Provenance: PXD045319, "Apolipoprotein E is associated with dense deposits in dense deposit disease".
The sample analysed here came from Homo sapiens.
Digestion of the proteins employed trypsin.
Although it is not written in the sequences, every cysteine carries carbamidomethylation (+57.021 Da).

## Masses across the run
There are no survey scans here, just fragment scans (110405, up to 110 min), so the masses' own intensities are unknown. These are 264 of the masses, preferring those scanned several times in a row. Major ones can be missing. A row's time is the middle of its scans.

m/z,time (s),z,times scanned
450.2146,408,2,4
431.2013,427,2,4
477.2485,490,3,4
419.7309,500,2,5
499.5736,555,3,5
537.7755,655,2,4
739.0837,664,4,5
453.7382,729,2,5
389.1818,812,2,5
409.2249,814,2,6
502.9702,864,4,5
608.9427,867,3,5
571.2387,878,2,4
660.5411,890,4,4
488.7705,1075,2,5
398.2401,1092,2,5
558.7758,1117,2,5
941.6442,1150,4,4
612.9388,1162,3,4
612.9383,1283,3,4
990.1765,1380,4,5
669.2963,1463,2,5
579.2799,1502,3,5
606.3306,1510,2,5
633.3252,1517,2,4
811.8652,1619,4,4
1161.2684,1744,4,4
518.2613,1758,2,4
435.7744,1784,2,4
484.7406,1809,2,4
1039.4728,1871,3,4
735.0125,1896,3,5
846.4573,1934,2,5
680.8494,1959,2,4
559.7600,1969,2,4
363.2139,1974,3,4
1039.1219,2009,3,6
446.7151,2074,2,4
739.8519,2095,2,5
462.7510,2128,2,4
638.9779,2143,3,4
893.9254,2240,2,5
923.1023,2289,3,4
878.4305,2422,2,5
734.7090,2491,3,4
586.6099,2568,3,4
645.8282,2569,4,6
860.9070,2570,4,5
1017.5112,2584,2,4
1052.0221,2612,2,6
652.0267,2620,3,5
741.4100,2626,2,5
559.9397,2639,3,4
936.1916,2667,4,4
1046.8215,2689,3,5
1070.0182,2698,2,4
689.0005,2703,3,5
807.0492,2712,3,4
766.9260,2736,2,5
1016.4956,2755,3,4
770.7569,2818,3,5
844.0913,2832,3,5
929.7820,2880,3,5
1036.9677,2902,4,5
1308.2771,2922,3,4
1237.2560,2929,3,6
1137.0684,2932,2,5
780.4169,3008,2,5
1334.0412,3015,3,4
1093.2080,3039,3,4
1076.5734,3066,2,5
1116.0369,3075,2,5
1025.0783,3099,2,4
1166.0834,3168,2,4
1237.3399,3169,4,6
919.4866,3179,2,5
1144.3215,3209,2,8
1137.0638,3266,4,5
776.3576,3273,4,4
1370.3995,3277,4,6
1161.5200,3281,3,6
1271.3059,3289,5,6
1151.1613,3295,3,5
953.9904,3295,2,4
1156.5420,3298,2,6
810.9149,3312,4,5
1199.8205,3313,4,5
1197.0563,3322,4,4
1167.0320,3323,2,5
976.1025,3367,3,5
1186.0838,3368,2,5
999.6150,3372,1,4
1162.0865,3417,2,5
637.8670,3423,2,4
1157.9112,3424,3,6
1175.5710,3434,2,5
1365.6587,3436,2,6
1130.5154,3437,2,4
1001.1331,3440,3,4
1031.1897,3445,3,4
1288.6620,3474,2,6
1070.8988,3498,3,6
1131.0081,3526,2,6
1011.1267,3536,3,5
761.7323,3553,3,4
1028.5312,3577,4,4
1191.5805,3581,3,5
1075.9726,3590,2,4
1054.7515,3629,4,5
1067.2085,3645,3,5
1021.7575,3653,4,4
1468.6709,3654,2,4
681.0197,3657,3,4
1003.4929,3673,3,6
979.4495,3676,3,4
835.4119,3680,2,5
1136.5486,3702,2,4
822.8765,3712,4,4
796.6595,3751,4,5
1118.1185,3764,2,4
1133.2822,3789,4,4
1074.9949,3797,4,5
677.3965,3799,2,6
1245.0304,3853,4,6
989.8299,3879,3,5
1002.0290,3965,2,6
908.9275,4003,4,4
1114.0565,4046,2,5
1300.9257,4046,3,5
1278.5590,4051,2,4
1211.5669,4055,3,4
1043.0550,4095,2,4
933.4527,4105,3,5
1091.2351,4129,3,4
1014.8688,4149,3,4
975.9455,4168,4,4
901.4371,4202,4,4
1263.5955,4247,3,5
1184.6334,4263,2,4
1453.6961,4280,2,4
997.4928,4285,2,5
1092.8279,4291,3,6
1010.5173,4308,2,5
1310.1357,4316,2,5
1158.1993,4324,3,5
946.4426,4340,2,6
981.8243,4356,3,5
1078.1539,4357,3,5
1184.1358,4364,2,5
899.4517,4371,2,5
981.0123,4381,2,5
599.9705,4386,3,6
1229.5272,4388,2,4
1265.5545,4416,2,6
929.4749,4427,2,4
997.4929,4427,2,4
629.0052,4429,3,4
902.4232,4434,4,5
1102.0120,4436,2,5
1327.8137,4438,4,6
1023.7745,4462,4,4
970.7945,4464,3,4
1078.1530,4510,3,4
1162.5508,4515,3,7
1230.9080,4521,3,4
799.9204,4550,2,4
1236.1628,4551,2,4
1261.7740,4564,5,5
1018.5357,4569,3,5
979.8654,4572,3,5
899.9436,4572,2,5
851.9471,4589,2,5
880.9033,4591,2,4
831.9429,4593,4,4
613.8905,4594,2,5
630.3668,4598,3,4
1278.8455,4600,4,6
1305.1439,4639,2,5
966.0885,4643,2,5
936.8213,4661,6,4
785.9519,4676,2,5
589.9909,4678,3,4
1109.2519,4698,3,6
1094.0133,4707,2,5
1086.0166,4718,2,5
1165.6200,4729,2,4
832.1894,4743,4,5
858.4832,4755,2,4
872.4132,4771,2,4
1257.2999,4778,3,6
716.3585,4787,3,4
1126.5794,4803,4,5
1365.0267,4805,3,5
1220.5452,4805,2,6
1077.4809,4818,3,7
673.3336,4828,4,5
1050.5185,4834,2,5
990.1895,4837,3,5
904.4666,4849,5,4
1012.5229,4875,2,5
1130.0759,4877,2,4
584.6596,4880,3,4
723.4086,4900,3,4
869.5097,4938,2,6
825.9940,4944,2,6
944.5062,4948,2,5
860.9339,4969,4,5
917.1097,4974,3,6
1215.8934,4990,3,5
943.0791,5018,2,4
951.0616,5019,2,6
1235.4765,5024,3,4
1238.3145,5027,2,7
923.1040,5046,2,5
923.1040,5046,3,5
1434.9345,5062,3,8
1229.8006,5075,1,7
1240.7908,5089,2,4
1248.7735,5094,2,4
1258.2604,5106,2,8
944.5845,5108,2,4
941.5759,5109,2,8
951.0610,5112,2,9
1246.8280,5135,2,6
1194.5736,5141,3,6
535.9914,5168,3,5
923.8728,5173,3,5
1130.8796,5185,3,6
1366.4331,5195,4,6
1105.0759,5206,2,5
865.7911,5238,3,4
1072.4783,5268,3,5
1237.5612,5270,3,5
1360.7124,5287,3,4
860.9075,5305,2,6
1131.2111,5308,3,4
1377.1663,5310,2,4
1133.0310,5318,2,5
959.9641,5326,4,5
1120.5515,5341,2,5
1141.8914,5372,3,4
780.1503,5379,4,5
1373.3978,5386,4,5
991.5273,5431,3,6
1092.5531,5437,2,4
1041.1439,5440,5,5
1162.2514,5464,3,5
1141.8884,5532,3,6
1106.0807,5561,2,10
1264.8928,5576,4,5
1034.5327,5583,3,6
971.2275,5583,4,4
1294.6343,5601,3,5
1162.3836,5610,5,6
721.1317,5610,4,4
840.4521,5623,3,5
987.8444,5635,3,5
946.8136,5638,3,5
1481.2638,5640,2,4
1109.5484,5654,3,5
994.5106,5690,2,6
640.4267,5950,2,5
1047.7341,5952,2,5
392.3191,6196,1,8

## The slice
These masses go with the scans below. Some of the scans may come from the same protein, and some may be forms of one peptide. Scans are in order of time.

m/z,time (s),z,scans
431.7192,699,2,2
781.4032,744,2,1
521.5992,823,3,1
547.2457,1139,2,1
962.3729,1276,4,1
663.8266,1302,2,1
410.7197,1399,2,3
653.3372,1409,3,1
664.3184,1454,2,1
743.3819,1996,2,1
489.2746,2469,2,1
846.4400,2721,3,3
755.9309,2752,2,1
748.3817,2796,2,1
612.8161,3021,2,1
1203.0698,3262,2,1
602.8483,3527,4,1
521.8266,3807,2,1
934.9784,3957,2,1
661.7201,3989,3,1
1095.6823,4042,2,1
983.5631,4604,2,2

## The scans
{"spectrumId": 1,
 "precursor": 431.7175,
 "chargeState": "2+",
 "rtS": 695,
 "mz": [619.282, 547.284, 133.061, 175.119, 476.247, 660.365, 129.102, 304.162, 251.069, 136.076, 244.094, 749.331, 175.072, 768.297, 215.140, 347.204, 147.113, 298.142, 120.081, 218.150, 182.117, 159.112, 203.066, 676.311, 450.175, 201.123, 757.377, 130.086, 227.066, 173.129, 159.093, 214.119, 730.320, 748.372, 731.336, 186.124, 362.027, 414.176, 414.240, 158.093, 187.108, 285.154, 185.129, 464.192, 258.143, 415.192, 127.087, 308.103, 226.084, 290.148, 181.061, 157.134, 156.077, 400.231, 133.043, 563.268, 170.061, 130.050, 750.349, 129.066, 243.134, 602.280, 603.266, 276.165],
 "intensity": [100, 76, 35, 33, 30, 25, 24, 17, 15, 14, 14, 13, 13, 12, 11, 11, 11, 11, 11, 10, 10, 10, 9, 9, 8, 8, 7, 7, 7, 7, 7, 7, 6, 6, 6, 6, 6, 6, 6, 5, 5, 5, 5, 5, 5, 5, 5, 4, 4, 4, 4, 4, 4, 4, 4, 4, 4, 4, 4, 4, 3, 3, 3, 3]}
Top hit: DSLAEATR, 99%
Protein: Rho family-interacting cell polarization regulator 1 (RIPOR1, Q6ZS17)
Peaks accounted for:
175.119 y(1)+
276.165 y(2)+
347.204 y(3)+
476.247 y(4)+
547.284 y(5)+
660.365 y(6)+
203.066 b(2)+
158.093 y(1)-NH3+
298.142 b(3)-H2O+
175.072 a(2)+

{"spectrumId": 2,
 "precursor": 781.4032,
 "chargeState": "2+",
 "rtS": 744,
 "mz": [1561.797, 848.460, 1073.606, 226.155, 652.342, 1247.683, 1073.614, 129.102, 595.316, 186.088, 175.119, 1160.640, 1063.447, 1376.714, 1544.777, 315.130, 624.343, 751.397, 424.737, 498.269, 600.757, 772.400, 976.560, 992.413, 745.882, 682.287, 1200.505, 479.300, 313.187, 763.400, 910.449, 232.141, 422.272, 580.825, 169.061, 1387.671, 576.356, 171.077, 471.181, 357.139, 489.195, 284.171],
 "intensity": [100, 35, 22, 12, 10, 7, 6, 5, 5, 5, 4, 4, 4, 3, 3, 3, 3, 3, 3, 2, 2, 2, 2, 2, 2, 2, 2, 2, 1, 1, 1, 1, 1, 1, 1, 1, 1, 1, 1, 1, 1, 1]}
Top hit: ANESSPKPVGPPPER, 99%
Protein: Allograft inflammatory factor 1-like (AIF1L, Q9BQI0)
Peaks accounted for:
175.119 y(1)+
498.269 y(4)+
595.316 y(5)+
652.342 y(6)+
751.397 y(7)+
848.460 y(8)+
424.737 y(8)++
976.560 y(9)+
1073.606 y(10)+
1160.640 y(11)+
580.825 y(11)++
1247.683 y(12)+
624.343 y(12)++
1376.714 y(13)+
745.882 y(14)++
186.088 b(2)+
315.130 b(3)+
489.195 b(5)+
910.449 b(9)+
1387.671 b(14)+
169.061 b(2)-NH3+
471.181 b(5)-H2O+
772.400 precursor-H2O++
1561.797 precursor+
226.155 internal PK
313.187 internal SPK
479.300 internal PKPVG

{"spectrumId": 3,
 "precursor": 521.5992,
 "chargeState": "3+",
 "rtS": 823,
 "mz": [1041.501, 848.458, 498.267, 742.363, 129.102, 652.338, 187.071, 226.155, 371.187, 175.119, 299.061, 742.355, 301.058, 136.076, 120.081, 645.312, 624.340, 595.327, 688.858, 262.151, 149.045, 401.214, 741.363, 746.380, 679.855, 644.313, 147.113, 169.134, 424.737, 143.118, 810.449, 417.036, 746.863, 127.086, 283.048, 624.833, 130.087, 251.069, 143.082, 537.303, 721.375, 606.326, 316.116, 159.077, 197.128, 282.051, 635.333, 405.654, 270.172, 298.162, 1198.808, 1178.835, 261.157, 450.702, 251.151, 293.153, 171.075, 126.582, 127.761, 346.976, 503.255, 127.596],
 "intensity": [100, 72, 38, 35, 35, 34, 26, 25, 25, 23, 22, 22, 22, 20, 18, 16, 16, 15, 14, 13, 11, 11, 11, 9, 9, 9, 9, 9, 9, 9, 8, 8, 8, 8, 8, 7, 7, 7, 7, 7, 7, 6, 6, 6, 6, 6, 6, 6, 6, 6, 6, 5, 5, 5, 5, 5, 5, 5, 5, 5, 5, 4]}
Against scan 2, the neutral mass is about 0.98 Da heavier. Recurring here: that scan's y(1)+, y(4)+, y(5)+, y(6)+, y(8)+, y(8)++ and y(12)++. Moved by the same mass, divided by the ion's charge: scan 2's b(2)+ to 187.071, b(3)+ to 316.116, y(14)++ to 746.380.
Top hit: AN[Deamidated]ESSPKPVGPPPER, 99%
Protein: Allograft inflammatory factor 1-like (AIF1L, Q9BQI0)
Peaks accounted for:
175.119 y(1)+
401.214 y(3)+
498.267 y(4)+
595.327 y(5)+
298.162 y(5)++
652.338 y(6)+
848.458 y(8)+
424.737 y(8)++
537.303 y(10)++
624.340 y(12)++
688.858 y(13)++
746.380 y(14)++
187.071 b(2)+
316.116 b(3)+
679.855 y(13)-H2O++
159.077 a(2)+

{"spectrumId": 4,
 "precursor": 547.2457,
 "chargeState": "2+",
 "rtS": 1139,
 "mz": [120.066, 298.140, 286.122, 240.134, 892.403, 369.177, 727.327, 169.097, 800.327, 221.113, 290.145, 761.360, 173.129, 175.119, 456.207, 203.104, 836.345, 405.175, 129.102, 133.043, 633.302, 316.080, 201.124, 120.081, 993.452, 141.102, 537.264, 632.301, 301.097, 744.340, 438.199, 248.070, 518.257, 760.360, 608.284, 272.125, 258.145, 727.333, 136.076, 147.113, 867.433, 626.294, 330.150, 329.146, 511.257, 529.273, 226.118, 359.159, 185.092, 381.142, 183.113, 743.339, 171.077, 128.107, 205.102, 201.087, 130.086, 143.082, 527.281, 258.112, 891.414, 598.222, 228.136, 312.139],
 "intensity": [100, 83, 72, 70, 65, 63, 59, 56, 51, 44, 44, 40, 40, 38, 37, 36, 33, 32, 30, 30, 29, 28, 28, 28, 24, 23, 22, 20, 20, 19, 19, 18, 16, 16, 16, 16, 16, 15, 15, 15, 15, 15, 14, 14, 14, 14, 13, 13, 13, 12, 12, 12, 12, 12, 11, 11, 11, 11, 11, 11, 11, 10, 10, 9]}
Top hit: GSLPAEASCTT, 90%
Protein: Isoform 2 of Synaptopodin (SYNPO, Q8N3V7-2)
Peaks accounted for:
120.066 y(1)+
221.113 y(2)+
381.142 y(3)+
836.345 y(8)+
258.145 b(3)+
203.104 y(2)-H2O+
240.134 b(3)-H2O+
537.264 b(6)-H2O+
133.043 imm C(cam)

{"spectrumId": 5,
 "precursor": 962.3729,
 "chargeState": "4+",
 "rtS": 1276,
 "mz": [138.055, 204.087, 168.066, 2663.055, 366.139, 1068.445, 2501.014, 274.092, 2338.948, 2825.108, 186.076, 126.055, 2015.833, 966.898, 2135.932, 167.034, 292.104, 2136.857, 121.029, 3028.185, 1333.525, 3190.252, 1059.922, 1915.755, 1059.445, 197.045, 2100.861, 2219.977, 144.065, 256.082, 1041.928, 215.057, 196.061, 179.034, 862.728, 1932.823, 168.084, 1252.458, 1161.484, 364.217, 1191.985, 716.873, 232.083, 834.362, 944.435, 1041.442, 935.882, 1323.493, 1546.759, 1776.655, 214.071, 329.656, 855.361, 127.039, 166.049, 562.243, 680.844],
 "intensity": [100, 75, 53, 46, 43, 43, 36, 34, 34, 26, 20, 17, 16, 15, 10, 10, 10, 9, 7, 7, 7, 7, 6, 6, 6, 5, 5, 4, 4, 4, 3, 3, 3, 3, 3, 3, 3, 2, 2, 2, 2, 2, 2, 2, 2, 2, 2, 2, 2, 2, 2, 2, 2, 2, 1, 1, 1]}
Top hit: no confident match

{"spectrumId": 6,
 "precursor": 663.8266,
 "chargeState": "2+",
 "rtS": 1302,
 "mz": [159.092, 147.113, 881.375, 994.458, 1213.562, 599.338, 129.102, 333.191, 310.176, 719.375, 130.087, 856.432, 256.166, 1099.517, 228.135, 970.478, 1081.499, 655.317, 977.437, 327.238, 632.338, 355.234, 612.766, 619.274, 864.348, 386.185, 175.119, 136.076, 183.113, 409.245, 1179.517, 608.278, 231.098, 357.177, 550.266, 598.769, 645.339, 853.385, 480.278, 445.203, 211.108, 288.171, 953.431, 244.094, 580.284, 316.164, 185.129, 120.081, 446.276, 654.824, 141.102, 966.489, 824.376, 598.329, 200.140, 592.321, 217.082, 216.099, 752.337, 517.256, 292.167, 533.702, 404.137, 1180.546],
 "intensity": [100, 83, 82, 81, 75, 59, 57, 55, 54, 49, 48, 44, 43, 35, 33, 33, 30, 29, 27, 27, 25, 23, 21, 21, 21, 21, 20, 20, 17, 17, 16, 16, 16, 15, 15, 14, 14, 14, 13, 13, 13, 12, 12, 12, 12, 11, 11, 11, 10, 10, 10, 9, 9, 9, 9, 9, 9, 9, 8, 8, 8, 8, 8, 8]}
Top hit: LNENHSGELWK, 99%
Protein: Scaffold protein ILK (ILK, Q13418)
Peaks accounted for:
147.113 y(1)+
333.191 y(2)+
446.276 y(3)+
632.338 y(5)+
719.375 y(6)+
856.432 y(7)+
970.478 y(8)+
1099.517 y(9)+
550.266 y(9)++
1213.562 y(10)+
228.135 b(2)+
357.177 b(3)+
608.278 b(5)+
752.337 b(7)+
881.375 b(8)+
994.458 b(9)+
1180.546 b(10)+
129.102 y(1)-H2O+
130.087 y(1)-NH3+
316.164 y(2)-NH3+
1081.499 y(9)-H2O+
598.769 y(10)-NH3++
211.108 b(2)-NH3+
864.348 b(8)-NH3+
977.437 b(9)-NH3+
200.140 a(2)+
580.284 a(5)+
853.385 a(8)+
654.824 precursor-H2O++
655.317 precursor-NH3++
216.099 internal NE-CO
244.094 internal NE
159.092 imm W

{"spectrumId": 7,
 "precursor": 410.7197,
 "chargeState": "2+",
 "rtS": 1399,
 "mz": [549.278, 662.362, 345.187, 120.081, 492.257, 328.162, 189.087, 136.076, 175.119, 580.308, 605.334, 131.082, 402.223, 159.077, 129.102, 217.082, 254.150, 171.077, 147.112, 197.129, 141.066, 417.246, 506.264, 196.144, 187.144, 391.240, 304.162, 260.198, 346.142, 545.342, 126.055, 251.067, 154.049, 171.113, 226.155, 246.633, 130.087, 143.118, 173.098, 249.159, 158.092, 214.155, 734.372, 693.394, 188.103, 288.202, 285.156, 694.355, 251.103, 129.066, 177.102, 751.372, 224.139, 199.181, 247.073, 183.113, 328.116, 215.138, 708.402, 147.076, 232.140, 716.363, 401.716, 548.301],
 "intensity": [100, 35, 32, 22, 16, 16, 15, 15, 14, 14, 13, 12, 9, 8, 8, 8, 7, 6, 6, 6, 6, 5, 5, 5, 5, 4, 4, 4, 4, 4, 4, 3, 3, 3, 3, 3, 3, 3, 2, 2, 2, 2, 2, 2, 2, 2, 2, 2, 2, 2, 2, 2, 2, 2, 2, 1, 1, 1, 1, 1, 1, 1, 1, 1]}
Top hit: none found

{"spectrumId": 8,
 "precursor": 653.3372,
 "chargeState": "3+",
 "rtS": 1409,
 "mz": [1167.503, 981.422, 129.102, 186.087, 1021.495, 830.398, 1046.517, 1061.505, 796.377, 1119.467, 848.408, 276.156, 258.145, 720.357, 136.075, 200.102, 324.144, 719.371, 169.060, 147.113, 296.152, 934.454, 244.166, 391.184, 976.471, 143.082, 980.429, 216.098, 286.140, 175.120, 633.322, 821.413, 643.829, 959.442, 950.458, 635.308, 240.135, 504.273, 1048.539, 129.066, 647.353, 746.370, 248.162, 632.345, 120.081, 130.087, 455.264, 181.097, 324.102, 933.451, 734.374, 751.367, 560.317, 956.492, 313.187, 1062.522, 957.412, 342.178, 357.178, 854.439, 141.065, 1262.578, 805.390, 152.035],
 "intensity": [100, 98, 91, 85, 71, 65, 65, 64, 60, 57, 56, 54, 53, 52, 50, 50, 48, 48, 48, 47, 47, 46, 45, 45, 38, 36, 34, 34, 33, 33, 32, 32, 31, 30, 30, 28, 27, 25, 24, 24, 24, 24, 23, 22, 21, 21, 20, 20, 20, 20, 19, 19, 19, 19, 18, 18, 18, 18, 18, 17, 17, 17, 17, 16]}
Top hit: AAAQLLQSQAQQ[Deamidated]SGAQQTK, 60%; alternatively AAAQLLQSQAQQSGAQQ[Deamidated]TK, 20%; alternatively AAAQLLQSQAQQSGAQ[Deamidated]QTK, 15%
Same sequence; the site is what is uncertain.
Protein: Septin-11 (SEPTIN11, Q9NVA2)
Fragments explained for the leading candidate:
147.113 y(1)+
248.162 y(2)+
504.273 y(4)+
632.345 y(6)+
719.371 y(7)+
848.408 y(8)+
976.471 y(9)+
143.082 b(2)+
342.178 b(4)+
455.264 b(5)+
129.102 y(1)-H2O+
130.087 y(1)-NH3+
830.398 y(8)-H2O+
959.442 y(9)-NH3+

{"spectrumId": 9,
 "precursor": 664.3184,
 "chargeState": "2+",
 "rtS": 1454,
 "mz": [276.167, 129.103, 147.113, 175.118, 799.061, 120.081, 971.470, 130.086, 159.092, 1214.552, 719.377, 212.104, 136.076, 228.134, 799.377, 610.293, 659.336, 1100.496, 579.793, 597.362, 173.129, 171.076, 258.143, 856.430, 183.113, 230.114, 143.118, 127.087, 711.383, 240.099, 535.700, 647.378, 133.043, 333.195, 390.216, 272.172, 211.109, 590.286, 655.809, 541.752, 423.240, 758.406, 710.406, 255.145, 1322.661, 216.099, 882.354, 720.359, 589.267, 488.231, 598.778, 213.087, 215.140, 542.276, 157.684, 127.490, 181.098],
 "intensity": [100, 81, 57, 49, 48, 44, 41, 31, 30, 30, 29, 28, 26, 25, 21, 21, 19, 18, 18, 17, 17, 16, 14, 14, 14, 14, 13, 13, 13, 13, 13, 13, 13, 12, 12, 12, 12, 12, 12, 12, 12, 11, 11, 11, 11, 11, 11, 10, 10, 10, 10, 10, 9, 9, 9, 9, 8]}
Against scan 6, the neutral mass is about 0.98 Da heavier. Shared peaks include that scan's b(2)+, y(1)+, y(2)+, y(6)+ and y(7)+. Moved by the same mass: that scan's b(8)+ to 882.354, y(8)+ to 971.470, y(9)+ to 1100.496, y(10)+ to 1214.552.
Top hit: LNEN[Deamidated]HSGELWK, 99%
Protein: Scaffold protein ILK (ILK, Q13418)
Peaks accounted for:
147.113 y(1)+
333.195 y(2)+
719.377 y(6)+
856.430 y(7)+
971.470 y(8)+
1100.496 y(9)+
1214.552 y(10)+
228.134 b(2)+
882.354 b(8)+
129.103 y(1)-H2O+
130.086 y(1)-NH3+
541.752 y(9)-H2O++
598.778 y(10)-H2O++
211.109 b(2)-NH3+
655.809 precursor-NH3++
159.092 imm W

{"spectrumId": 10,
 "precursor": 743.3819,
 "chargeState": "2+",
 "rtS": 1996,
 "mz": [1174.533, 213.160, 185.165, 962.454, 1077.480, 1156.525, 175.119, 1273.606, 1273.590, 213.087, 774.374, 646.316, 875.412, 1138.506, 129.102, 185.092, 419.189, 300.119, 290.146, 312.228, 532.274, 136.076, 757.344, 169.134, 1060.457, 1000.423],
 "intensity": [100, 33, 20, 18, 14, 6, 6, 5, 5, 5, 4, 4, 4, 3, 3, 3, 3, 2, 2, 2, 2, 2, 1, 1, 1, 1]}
Top hit: LVVPDSTQNLEDR, 99%
Protein: Partitioning defective 3 homolog B (PARD3B, Q8TEW8)
Peaks accounted for:
175.119 y(1)+
290.146 y(2)+
419.189 y(3)+
532.274 y(4)+
646.316 y(5)+
774.374 y(6)+
962.454 y(8)+
1077.480 y(9)+
1174.533 y(10)+
1273.606 y(11)+
213.160 b(2)+
312.228 b(3)+
757.344 y(6)-NH3+
1060.457 y(9)-NH3+
1156.525 y(10)-H2O+
185.165 a(2)+
185.092 internal PD-CO
213.087 internal PD
300.119 internal PDS

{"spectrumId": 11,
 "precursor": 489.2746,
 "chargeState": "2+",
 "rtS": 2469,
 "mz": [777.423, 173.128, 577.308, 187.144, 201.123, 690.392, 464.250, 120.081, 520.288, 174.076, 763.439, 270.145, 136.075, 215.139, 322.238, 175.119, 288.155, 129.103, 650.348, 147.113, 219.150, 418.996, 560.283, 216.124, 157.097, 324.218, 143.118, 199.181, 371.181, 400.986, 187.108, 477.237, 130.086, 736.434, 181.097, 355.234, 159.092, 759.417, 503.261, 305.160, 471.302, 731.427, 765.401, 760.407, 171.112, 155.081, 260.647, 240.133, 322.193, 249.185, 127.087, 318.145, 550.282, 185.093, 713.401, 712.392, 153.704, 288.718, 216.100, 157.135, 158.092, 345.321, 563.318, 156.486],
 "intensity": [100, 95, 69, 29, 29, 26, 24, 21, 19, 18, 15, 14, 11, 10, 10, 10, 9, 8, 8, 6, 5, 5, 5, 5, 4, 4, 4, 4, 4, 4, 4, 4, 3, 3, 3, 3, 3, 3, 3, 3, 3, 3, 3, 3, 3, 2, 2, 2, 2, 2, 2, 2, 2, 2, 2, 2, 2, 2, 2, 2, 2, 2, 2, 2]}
Top hit: SLSLGPTFR, 99%
Protein: Rho family-interacting cell polarization regulator 1 (RIPOR1, Q6ZS17)
Peaks accounted for:
175.119 y(1)+
520.288 y(4)+
260.647 y(4)++
577.308 y(5)+
690.392 y(6)+
777.423 y(7)+
201.123 b(2)+
288.155 b(3)+
158.092 y(1)-NH3+
305.160 y(2)-NH3+
503.261 y(4)-NH3+
560.283 y(5)-NH3+
759.417 y(7)-H2O+
270.145 b(3)-H2O+
173.128 a(2)+
127.087 internal GP-CO
143.118 internal LG-CO
155.081 internal GP
171.112 internal LG
120.081 imm F

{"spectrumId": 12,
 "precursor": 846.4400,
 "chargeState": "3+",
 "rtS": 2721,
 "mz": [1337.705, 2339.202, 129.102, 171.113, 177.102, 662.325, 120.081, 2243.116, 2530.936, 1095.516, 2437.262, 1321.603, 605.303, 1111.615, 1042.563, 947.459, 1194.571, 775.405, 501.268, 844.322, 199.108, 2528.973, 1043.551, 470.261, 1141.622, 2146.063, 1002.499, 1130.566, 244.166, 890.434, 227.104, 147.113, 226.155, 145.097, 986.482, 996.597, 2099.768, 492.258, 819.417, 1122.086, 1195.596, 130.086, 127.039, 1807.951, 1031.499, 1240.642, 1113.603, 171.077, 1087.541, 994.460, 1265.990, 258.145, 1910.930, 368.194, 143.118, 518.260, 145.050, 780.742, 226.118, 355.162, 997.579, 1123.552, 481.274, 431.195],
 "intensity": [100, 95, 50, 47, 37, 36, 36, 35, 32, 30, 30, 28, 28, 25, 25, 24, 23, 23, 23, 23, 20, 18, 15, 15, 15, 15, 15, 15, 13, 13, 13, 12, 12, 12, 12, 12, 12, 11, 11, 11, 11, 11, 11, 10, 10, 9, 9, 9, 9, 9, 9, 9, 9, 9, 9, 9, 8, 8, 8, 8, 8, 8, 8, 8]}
Top hit: TPPASLYHGYLPEN[Deamidated]GVLRPEPTK, 40%
Protein: Isoform 2 of Synaptopodin (SYNPO, Q8N3V7-2) (or a close relative), if the peptide is right
Peaks accounted for:
147.113 y(1)+
996.597 y(9)+
1111.615 y(10)+
1240.642 y(11)+
1337.705 y(12)+
1807.951 y(16)+
1042.563 y(18)++
2339.202 y(21)+
199.108 b(2)+
1087.541 b(10)+
129.102 y(1)-H2O+
130.086 y(1)-NH3+
171.113 a(2)+

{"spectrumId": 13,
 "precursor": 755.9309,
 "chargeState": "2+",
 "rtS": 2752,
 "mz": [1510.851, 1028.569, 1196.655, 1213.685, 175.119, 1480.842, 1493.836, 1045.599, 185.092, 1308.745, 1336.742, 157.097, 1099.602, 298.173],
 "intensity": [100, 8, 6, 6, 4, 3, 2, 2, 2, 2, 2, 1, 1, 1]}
Top hit: SPLPAPPRPFLYR, 90%
Protein: Isoform 2 of Synaptopodin (SYNPO, Q8N3V7-2)
Peaks accounted for:
175.119 y(1)+
1045.599 y(8)+
1213.685 y(10)+
185.092 b(2)+
298.173 b(3)+
1336.742 b(12)+
1028.569 y(8)-NH3+
1099.602 y(9)-NH3+
1196.655 y(10)-NH3+
157.097 a(2)+
1308.745 a(12)+
1510.851 precursor+

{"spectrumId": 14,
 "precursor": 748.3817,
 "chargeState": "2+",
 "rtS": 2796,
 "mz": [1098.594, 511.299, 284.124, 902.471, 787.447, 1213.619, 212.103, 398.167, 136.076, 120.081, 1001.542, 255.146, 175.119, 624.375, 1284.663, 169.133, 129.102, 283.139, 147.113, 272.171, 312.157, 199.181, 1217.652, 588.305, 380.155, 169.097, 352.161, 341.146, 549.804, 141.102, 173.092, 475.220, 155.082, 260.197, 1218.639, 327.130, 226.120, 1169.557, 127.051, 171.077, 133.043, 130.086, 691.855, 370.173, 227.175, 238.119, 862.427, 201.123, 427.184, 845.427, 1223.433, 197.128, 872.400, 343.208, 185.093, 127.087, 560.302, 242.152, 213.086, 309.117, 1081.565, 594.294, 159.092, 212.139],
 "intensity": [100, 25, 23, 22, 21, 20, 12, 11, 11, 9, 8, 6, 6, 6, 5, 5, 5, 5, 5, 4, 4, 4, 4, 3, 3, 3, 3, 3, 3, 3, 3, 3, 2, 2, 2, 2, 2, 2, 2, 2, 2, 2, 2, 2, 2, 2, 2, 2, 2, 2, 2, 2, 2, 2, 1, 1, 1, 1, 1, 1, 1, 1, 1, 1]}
Top hit: GGPADPVDYLPAAPR, 99%
Protein: Partitioning defective 3 homolog B (PARD3B, Q8TEW8)
Peaks accounted for:
175.119 y(1)+
272.171 y(2)+
343.208 y(3)+
511.299 y(5)+
787.447 y(7)+
902.471 y(8)+
1001.542 y(9)+
1098.594 y(10)+
549.804 y(10)++
1213.619 y(11)+
1284.663 y(12)+
212.103 b(3)+
283.139 b(4)+
398.167 b(5)+
594.294 b(7)+
255.146 y(2)-NH3+
1081.565 y(10)-NH3+
380.155 b(5)-H2O+
370.173 a(5)+
127.087 internal GP-CO
141.102 internal PA-CO
155.082 internal GP
169.097 internal PA
169.133 internal PV-CO
185.093 internal DP-CO
197.128 internal PV
213.086 internal DP
226.120 internal GPA
284.124 internal PAD
312.157 internal DPV
341.146 internal GPAD
427.184 internal DPVD
475.220 internal PVDY
588.305 internal PVDYL
136.076 imm Y

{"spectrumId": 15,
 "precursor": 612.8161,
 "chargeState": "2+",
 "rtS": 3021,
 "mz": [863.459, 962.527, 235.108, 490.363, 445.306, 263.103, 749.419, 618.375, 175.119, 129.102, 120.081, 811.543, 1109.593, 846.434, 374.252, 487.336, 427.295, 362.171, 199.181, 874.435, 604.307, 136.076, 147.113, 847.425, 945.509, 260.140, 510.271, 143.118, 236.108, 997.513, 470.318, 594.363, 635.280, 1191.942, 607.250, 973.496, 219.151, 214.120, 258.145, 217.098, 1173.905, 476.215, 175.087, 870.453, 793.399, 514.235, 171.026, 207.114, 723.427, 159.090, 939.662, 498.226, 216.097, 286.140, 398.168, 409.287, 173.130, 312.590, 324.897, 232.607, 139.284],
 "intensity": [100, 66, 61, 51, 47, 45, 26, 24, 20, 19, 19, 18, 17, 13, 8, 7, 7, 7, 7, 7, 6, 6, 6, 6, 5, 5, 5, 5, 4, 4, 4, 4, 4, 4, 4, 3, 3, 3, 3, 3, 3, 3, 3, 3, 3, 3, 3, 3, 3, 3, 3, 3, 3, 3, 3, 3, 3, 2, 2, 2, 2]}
Top hit: DFVNMMLGK[Methyl]R, 90%
Protein: Allograft inflammatory factor 1-like (AIF1L, Q9BQI0)
Peaks accounted for:
175.119 y(1)+
374.252 y(3)+
487.336 y(4)+
618.375 y(5)+
749.419 y(6)+
863.459 y(7)+
962.527 y(8)+
1109.593 y(9)+
263.103 b(2)+
362.171 b(3)+
476.215 b(4)+
607.250 b(5)+
846.434 y(7)-NH3+
945.509 y(8)-NH3+
235.108 a(2)+
604.307 precursor-NH3++
214.120 internal VN
120.081 imm F

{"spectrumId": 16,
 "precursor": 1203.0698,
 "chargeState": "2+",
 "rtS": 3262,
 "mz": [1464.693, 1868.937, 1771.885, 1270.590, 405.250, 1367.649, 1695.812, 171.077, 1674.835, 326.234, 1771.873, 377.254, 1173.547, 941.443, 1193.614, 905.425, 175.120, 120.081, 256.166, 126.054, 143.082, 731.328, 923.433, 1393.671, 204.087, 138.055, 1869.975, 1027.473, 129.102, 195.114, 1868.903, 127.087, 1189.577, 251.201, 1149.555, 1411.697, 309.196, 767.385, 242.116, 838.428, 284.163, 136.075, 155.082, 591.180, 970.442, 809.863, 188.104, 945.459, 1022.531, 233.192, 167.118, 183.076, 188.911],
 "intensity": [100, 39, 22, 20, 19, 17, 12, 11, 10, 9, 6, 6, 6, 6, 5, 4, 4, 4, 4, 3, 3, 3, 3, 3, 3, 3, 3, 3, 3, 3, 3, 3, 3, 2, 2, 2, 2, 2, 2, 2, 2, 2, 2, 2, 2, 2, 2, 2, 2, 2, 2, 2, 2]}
Top hit: GSSMSSPPPLPPPPPMSPSWSER, 90%
Protein: Isoform 2 of Synaptopodin (SYNPO, Q8N3V7-2)
Peaks accounted for:
175.120 y(1)+
1173.547 y(10)+
1270.590 y(11)+
1367.649 y(12)+
1464.693 y(13)+
1674.835 y(15)+
1771.885 y(16)+
1868.937 y(17)+
941.443 b(10)+
923.433 b(10)-H2O+
167.118 internal PP-CO
195.114 internal PP
405.250 internal PPPL

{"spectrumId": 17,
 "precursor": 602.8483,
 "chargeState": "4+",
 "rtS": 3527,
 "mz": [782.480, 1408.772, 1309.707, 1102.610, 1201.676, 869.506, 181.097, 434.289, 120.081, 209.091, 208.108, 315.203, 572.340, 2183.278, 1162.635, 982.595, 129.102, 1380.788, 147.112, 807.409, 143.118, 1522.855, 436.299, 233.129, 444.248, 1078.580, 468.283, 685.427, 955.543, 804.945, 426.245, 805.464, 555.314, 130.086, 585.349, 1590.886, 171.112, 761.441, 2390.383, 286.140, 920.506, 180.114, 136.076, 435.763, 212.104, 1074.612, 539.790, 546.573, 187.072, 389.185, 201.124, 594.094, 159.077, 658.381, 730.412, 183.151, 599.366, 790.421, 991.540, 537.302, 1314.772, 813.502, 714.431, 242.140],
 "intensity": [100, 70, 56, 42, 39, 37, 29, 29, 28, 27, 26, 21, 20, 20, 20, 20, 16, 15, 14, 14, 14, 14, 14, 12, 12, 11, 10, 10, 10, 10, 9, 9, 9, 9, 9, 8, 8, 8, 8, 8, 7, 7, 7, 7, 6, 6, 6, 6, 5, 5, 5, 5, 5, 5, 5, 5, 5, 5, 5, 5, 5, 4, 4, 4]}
Top hit: QPPYQLRPSLFVLSPIKEPAK, 90%
Protein: Isoform 2 of Synaptopodin (SYNPO, Q8N3V7-2) (or a close relative)
Peaks accounted for:
147.112 y(1)+
315.203 y(3)+
444.248 y(4)+
572.340 y(5)+
685.427 y(6)+
782.480 y(7)+
869.506 y(8)+
982.595 y(9)+
2183.278 y(19)+
546.573 y(19)++++
129.102 y(1)-H2O+
130.086 y(1)-NH3+
201.124 y(2)-NH3+
555.314 y(5)-NH3+
208.108 b(2)-H2O+
209.091 b(2)-NH3+
1162.635 b(10)-H2O+
1309.707 b(11)-H2O+
1408.772 b(12)-H2O+
1522.855 b(13)-NH3+
761.441 b(13)-H2O++
804.945 b(14)-H2O++
389.185 internal PYQ
468.283 internal PIKE
120.081 imm F
136.076 imm Y

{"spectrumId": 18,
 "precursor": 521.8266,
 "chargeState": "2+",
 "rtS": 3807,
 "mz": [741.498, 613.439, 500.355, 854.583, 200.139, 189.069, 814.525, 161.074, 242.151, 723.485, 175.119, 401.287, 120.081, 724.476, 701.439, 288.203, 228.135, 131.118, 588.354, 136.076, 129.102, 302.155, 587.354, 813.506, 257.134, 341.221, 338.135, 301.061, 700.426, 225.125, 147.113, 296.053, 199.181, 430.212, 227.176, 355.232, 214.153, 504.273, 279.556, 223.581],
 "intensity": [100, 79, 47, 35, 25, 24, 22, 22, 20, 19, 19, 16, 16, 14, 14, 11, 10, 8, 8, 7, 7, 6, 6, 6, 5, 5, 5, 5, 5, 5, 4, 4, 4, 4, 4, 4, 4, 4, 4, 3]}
Top hit: GMIQLVILR, 99%
Protein: Partitioning defective 3 homolog B (PARD3B, Q8TEW8)
Peaks accounted for:
175.119 y(1)+
288.203 y(2)+
401.287 y(3)+
500.355 y(4)+
613.439 y(5)+
741.498 y(6)+
854.583 y(7)+
189.069 b(2)+
302.155 b(3)+
430.212 b(4)+
724.476 y(6)-NH3+
161.074 a(2)+
199.181 internal IL-CO
214.153 internal IQ-CO
227.176 internal IL
242.151 internal IQ
341.221 internal QLV
355.232 internal IQL

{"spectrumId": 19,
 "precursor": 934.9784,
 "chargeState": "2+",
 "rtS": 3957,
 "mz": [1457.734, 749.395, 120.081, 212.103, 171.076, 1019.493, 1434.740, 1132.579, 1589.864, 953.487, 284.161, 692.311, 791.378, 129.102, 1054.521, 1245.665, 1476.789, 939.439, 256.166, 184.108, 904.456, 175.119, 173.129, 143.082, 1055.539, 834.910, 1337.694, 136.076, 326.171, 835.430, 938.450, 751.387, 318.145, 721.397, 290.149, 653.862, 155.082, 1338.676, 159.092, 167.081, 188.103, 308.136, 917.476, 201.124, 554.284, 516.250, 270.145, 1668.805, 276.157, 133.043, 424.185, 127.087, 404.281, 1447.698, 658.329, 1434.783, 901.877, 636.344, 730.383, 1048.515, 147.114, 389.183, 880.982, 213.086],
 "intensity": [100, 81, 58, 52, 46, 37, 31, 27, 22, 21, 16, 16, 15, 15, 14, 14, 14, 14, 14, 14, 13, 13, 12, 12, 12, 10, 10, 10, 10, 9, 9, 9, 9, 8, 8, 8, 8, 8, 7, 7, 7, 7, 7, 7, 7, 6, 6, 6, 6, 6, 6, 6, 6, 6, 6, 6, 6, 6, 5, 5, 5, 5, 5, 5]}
Top hit: VTPNPDLLDLVQ[Deamidated]TADEK, 95%
Protein: Isoform 2 of Synaptopodin (SYNPO, Q8N3V7-2) (or a close relative)
Peaks accounted for:
147.114 y(1)+
276.157 y(2)+
692.311 y(6)+
791.378 y(7)+
904.456 y(8)+
1019.493 y(9)+
1132.579 y(10)+
1245.665 y(11)+
1457.734 y(13)+
834.910 y(15)++
201.124 b(2)+
129.102 y(1)-H2O+
173.129 a(2)+
326.171 internal PDL
424.185 internal PNPD
554.284 internal PDLLD

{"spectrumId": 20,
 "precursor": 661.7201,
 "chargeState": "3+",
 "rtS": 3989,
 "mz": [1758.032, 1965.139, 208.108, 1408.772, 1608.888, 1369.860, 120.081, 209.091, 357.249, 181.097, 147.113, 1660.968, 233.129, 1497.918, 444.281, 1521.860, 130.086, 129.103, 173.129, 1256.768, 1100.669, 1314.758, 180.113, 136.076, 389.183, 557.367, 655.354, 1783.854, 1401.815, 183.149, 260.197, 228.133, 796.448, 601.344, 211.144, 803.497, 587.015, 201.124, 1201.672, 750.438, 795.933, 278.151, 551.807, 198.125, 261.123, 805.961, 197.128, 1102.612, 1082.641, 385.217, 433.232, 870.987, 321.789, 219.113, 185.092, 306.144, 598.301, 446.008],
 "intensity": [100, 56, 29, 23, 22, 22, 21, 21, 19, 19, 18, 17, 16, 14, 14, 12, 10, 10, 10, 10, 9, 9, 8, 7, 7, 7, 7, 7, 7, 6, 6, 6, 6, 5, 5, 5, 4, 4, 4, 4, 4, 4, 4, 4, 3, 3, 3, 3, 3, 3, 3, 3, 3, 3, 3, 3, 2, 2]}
Compared with scan 17, the neutral mass is about 425.23 Da lighter. Shared peaks include scan 17's y(1)+. Shifted by that mass: that scan's y(6)+ to 260.197 (y(2)+ here), y(7)+ to 357.249 (y(3)+ here), y(8)+ to 444.281 (y(4)+ here), y(9)+ to 557.367 (y(5)+ here), y(19)+ to 1758.032 (y(15)+ here).
Top hit: QPPYQLRPSLFVLSPIK, 99%
Protein: Isoform 2 of Synaptopodin (SYNPO, Q8N3V7-2) (or a close relative)
Peaks accounted for:
147.113 y(1)+
260.197 y(2)+
357.249 y(3)+
444.281 y(4)+
557.367 y(5)+
803.497 y(7)+
1100.669 y(10)+
1256.768 y(11)+
1369.860 y(12)+
1497.918 y(13)+
1660.968 y(14)+
1758.032 y(15)+
129.103 y(1)-H2O+
130.086 y(1)-NH3+
208.108 b(2)-H2O+
209.091 b(2)-NH3+
306.144 b(3)-NH3+
433.232 b(7)-H2O++
655.354 b(11)-H2O++
1408.772 b(12)-H2O+
1521.860 b(13)-H2O+
1608.888 b(14)-H2O+
198.125 a(2)+
173.129 internal SL-CO
183.149 internal PI-CO
185.092 internal PS
201.124 internal SL
211.144 internal PI
233.129 internal PY-CO
261.123 internal PY
389.183 internal PYQ
120.081 imm F
136.076 imm Y

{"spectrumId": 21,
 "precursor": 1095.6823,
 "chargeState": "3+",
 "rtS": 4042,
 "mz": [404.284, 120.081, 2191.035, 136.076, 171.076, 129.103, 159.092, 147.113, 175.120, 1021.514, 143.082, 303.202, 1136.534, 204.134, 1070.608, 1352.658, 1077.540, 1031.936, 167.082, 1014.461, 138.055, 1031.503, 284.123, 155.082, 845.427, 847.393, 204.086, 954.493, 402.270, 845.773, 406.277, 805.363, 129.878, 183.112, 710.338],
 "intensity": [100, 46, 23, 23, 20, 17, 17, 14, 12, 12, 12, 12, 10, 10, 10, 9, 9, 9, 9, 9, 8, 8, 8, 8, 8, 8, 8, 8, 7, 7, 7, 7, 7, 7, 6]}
Top hit: unassigned

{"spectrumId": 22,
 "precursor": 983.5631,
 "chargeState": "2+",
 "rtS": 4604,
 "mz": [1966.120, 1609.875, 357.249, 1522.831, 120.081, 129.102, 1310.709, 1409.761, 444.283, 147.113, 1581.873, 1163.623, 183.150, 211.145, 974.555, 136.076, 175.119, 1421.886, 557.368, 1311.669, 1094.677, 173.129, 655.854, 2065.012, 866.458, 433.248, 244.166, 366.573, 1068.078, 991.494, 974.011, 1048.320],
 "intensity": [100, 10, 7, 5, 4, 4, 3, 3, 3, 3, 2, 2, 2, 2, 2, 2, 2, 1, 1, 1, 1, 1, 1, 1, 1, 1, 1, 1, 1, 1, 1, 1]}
Compared with scan 20, this peptide measures about 17.03 Da lighter. The peaks in common include that scan's y(1)+, y(3)+, y(4)+ and y(5)+.
Top hit: [Gln->pyro-Glu]-QPPYQLRPSLFVLSPIK, 90%
Protein: Isoform 2 of Synaptopodin (SYNPO, Q8N3V7-2) (or a close relative)
Peaks accounted for:
147.113 y(1)+
357.249 y(3)+
444.283 y(4)+
557.368 y(5)+
866.458 b(7)+
1163.623 b(10)+
1310.709 b(11)+
655.854 b(11)++
1409.761 b(12)+
1522.831 b(13)+
1609.875 b(14)+
129.102 y(1)-H2O+
1581.873 a(14)+
974.555 precursor-H2O++
1966.120 precursor+
120.081 imm F
136.076 imm Y

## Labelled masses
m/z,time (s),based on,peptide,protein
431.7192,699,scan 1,DSLAEATR,RIPOR1
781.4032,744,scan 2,ANESSPKPVGPPPER,AIF1L
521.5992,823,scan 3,AN[Deamidated]ESSPKPVGPPPER,AIF1L
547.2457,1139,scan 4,GSLPAEASCTT,SYNPO
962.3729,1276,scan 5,unknown,-
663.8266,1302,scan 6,LNENHSGELWK,ILK
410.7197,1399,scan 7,unknown,-
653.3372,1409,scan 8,AAAQLLQSQAQQ[Deamidated]SGAQQTK (site uncertain),SEPTIN11
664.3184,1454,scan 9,LNEN[Deamidated]HSGELWK,ILK
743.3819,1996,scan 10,LVVPDSTQNLEDR,PARD3B
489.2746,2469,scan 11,SLSLGPTFR,RIPOR1
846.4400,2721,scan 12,TPPASLYHGYLPEN[Deamidated]GVLRPEPTK (only a guess),"SYNPO (or a close relative), if the peptide is right"
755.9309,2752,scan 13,SPLPAPPRPFLYR,SYNPO
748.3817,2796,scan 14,GGPADPVDYLPAAPR,PARD3B
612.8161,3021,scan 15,DFVNMMLGK[Methyl]R,AIF1L
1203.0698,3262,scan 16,GSSMSSPPPLPPPPPMSPSWSER,SYNPO
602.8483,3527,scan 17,QPPYQLRPSLFVLSPIKEPAK,SYNPO (or a close relative)
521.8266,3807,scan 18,GMIQLVILR,PARD3B
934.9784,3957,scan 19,VTPNPDLLDLVQ[Deamidated]TADEK,SYNPO (or a close relative)
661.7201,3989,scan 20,QPPYQLRPSLFVLSPIK,SYNPO (or a close relative)
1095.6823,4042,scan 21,unknown,-
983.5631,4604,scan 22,[Gln->pyro-Glu]-QPPYQLRPSLFVLSPIK,SYNPO (or a close relative)

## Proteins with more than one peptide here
- Scans 1 and 11: 2 peptides of Rho family-interacting cell polarization regulator 1 (RIPOR1, Q6ZS17). These scans cover residues 179-186 and 1123-1131 of its 1223 residues.
- Scans 2, 3 and 15: 2 peptides of Allograft inflammatory factor 1-like (AIF1L, Q9BQI0). These scans cover residues 107-116 and 130-144 of its 150 residues.
- Scans 4, 13, 16, 17, 19, 20 and 22: 6 peptides of Isoform 2 of Synaptopodin (SYNPO, Q8N3V7-2). These scans cover residues 389-405, 562-582, 713-735, 840-852 and 893-903 of its 903 residues. 3 of the peptides could also come from a close relative. Scan 12 may belong here too.
- Scans 10, 14 and 18: 3 peptides of Partitioning defective 3 homolog B (PARD3B, Q8TEW8). These scans cover residues 165-177, 582-590 and 1088-1102 of its 1205 residues.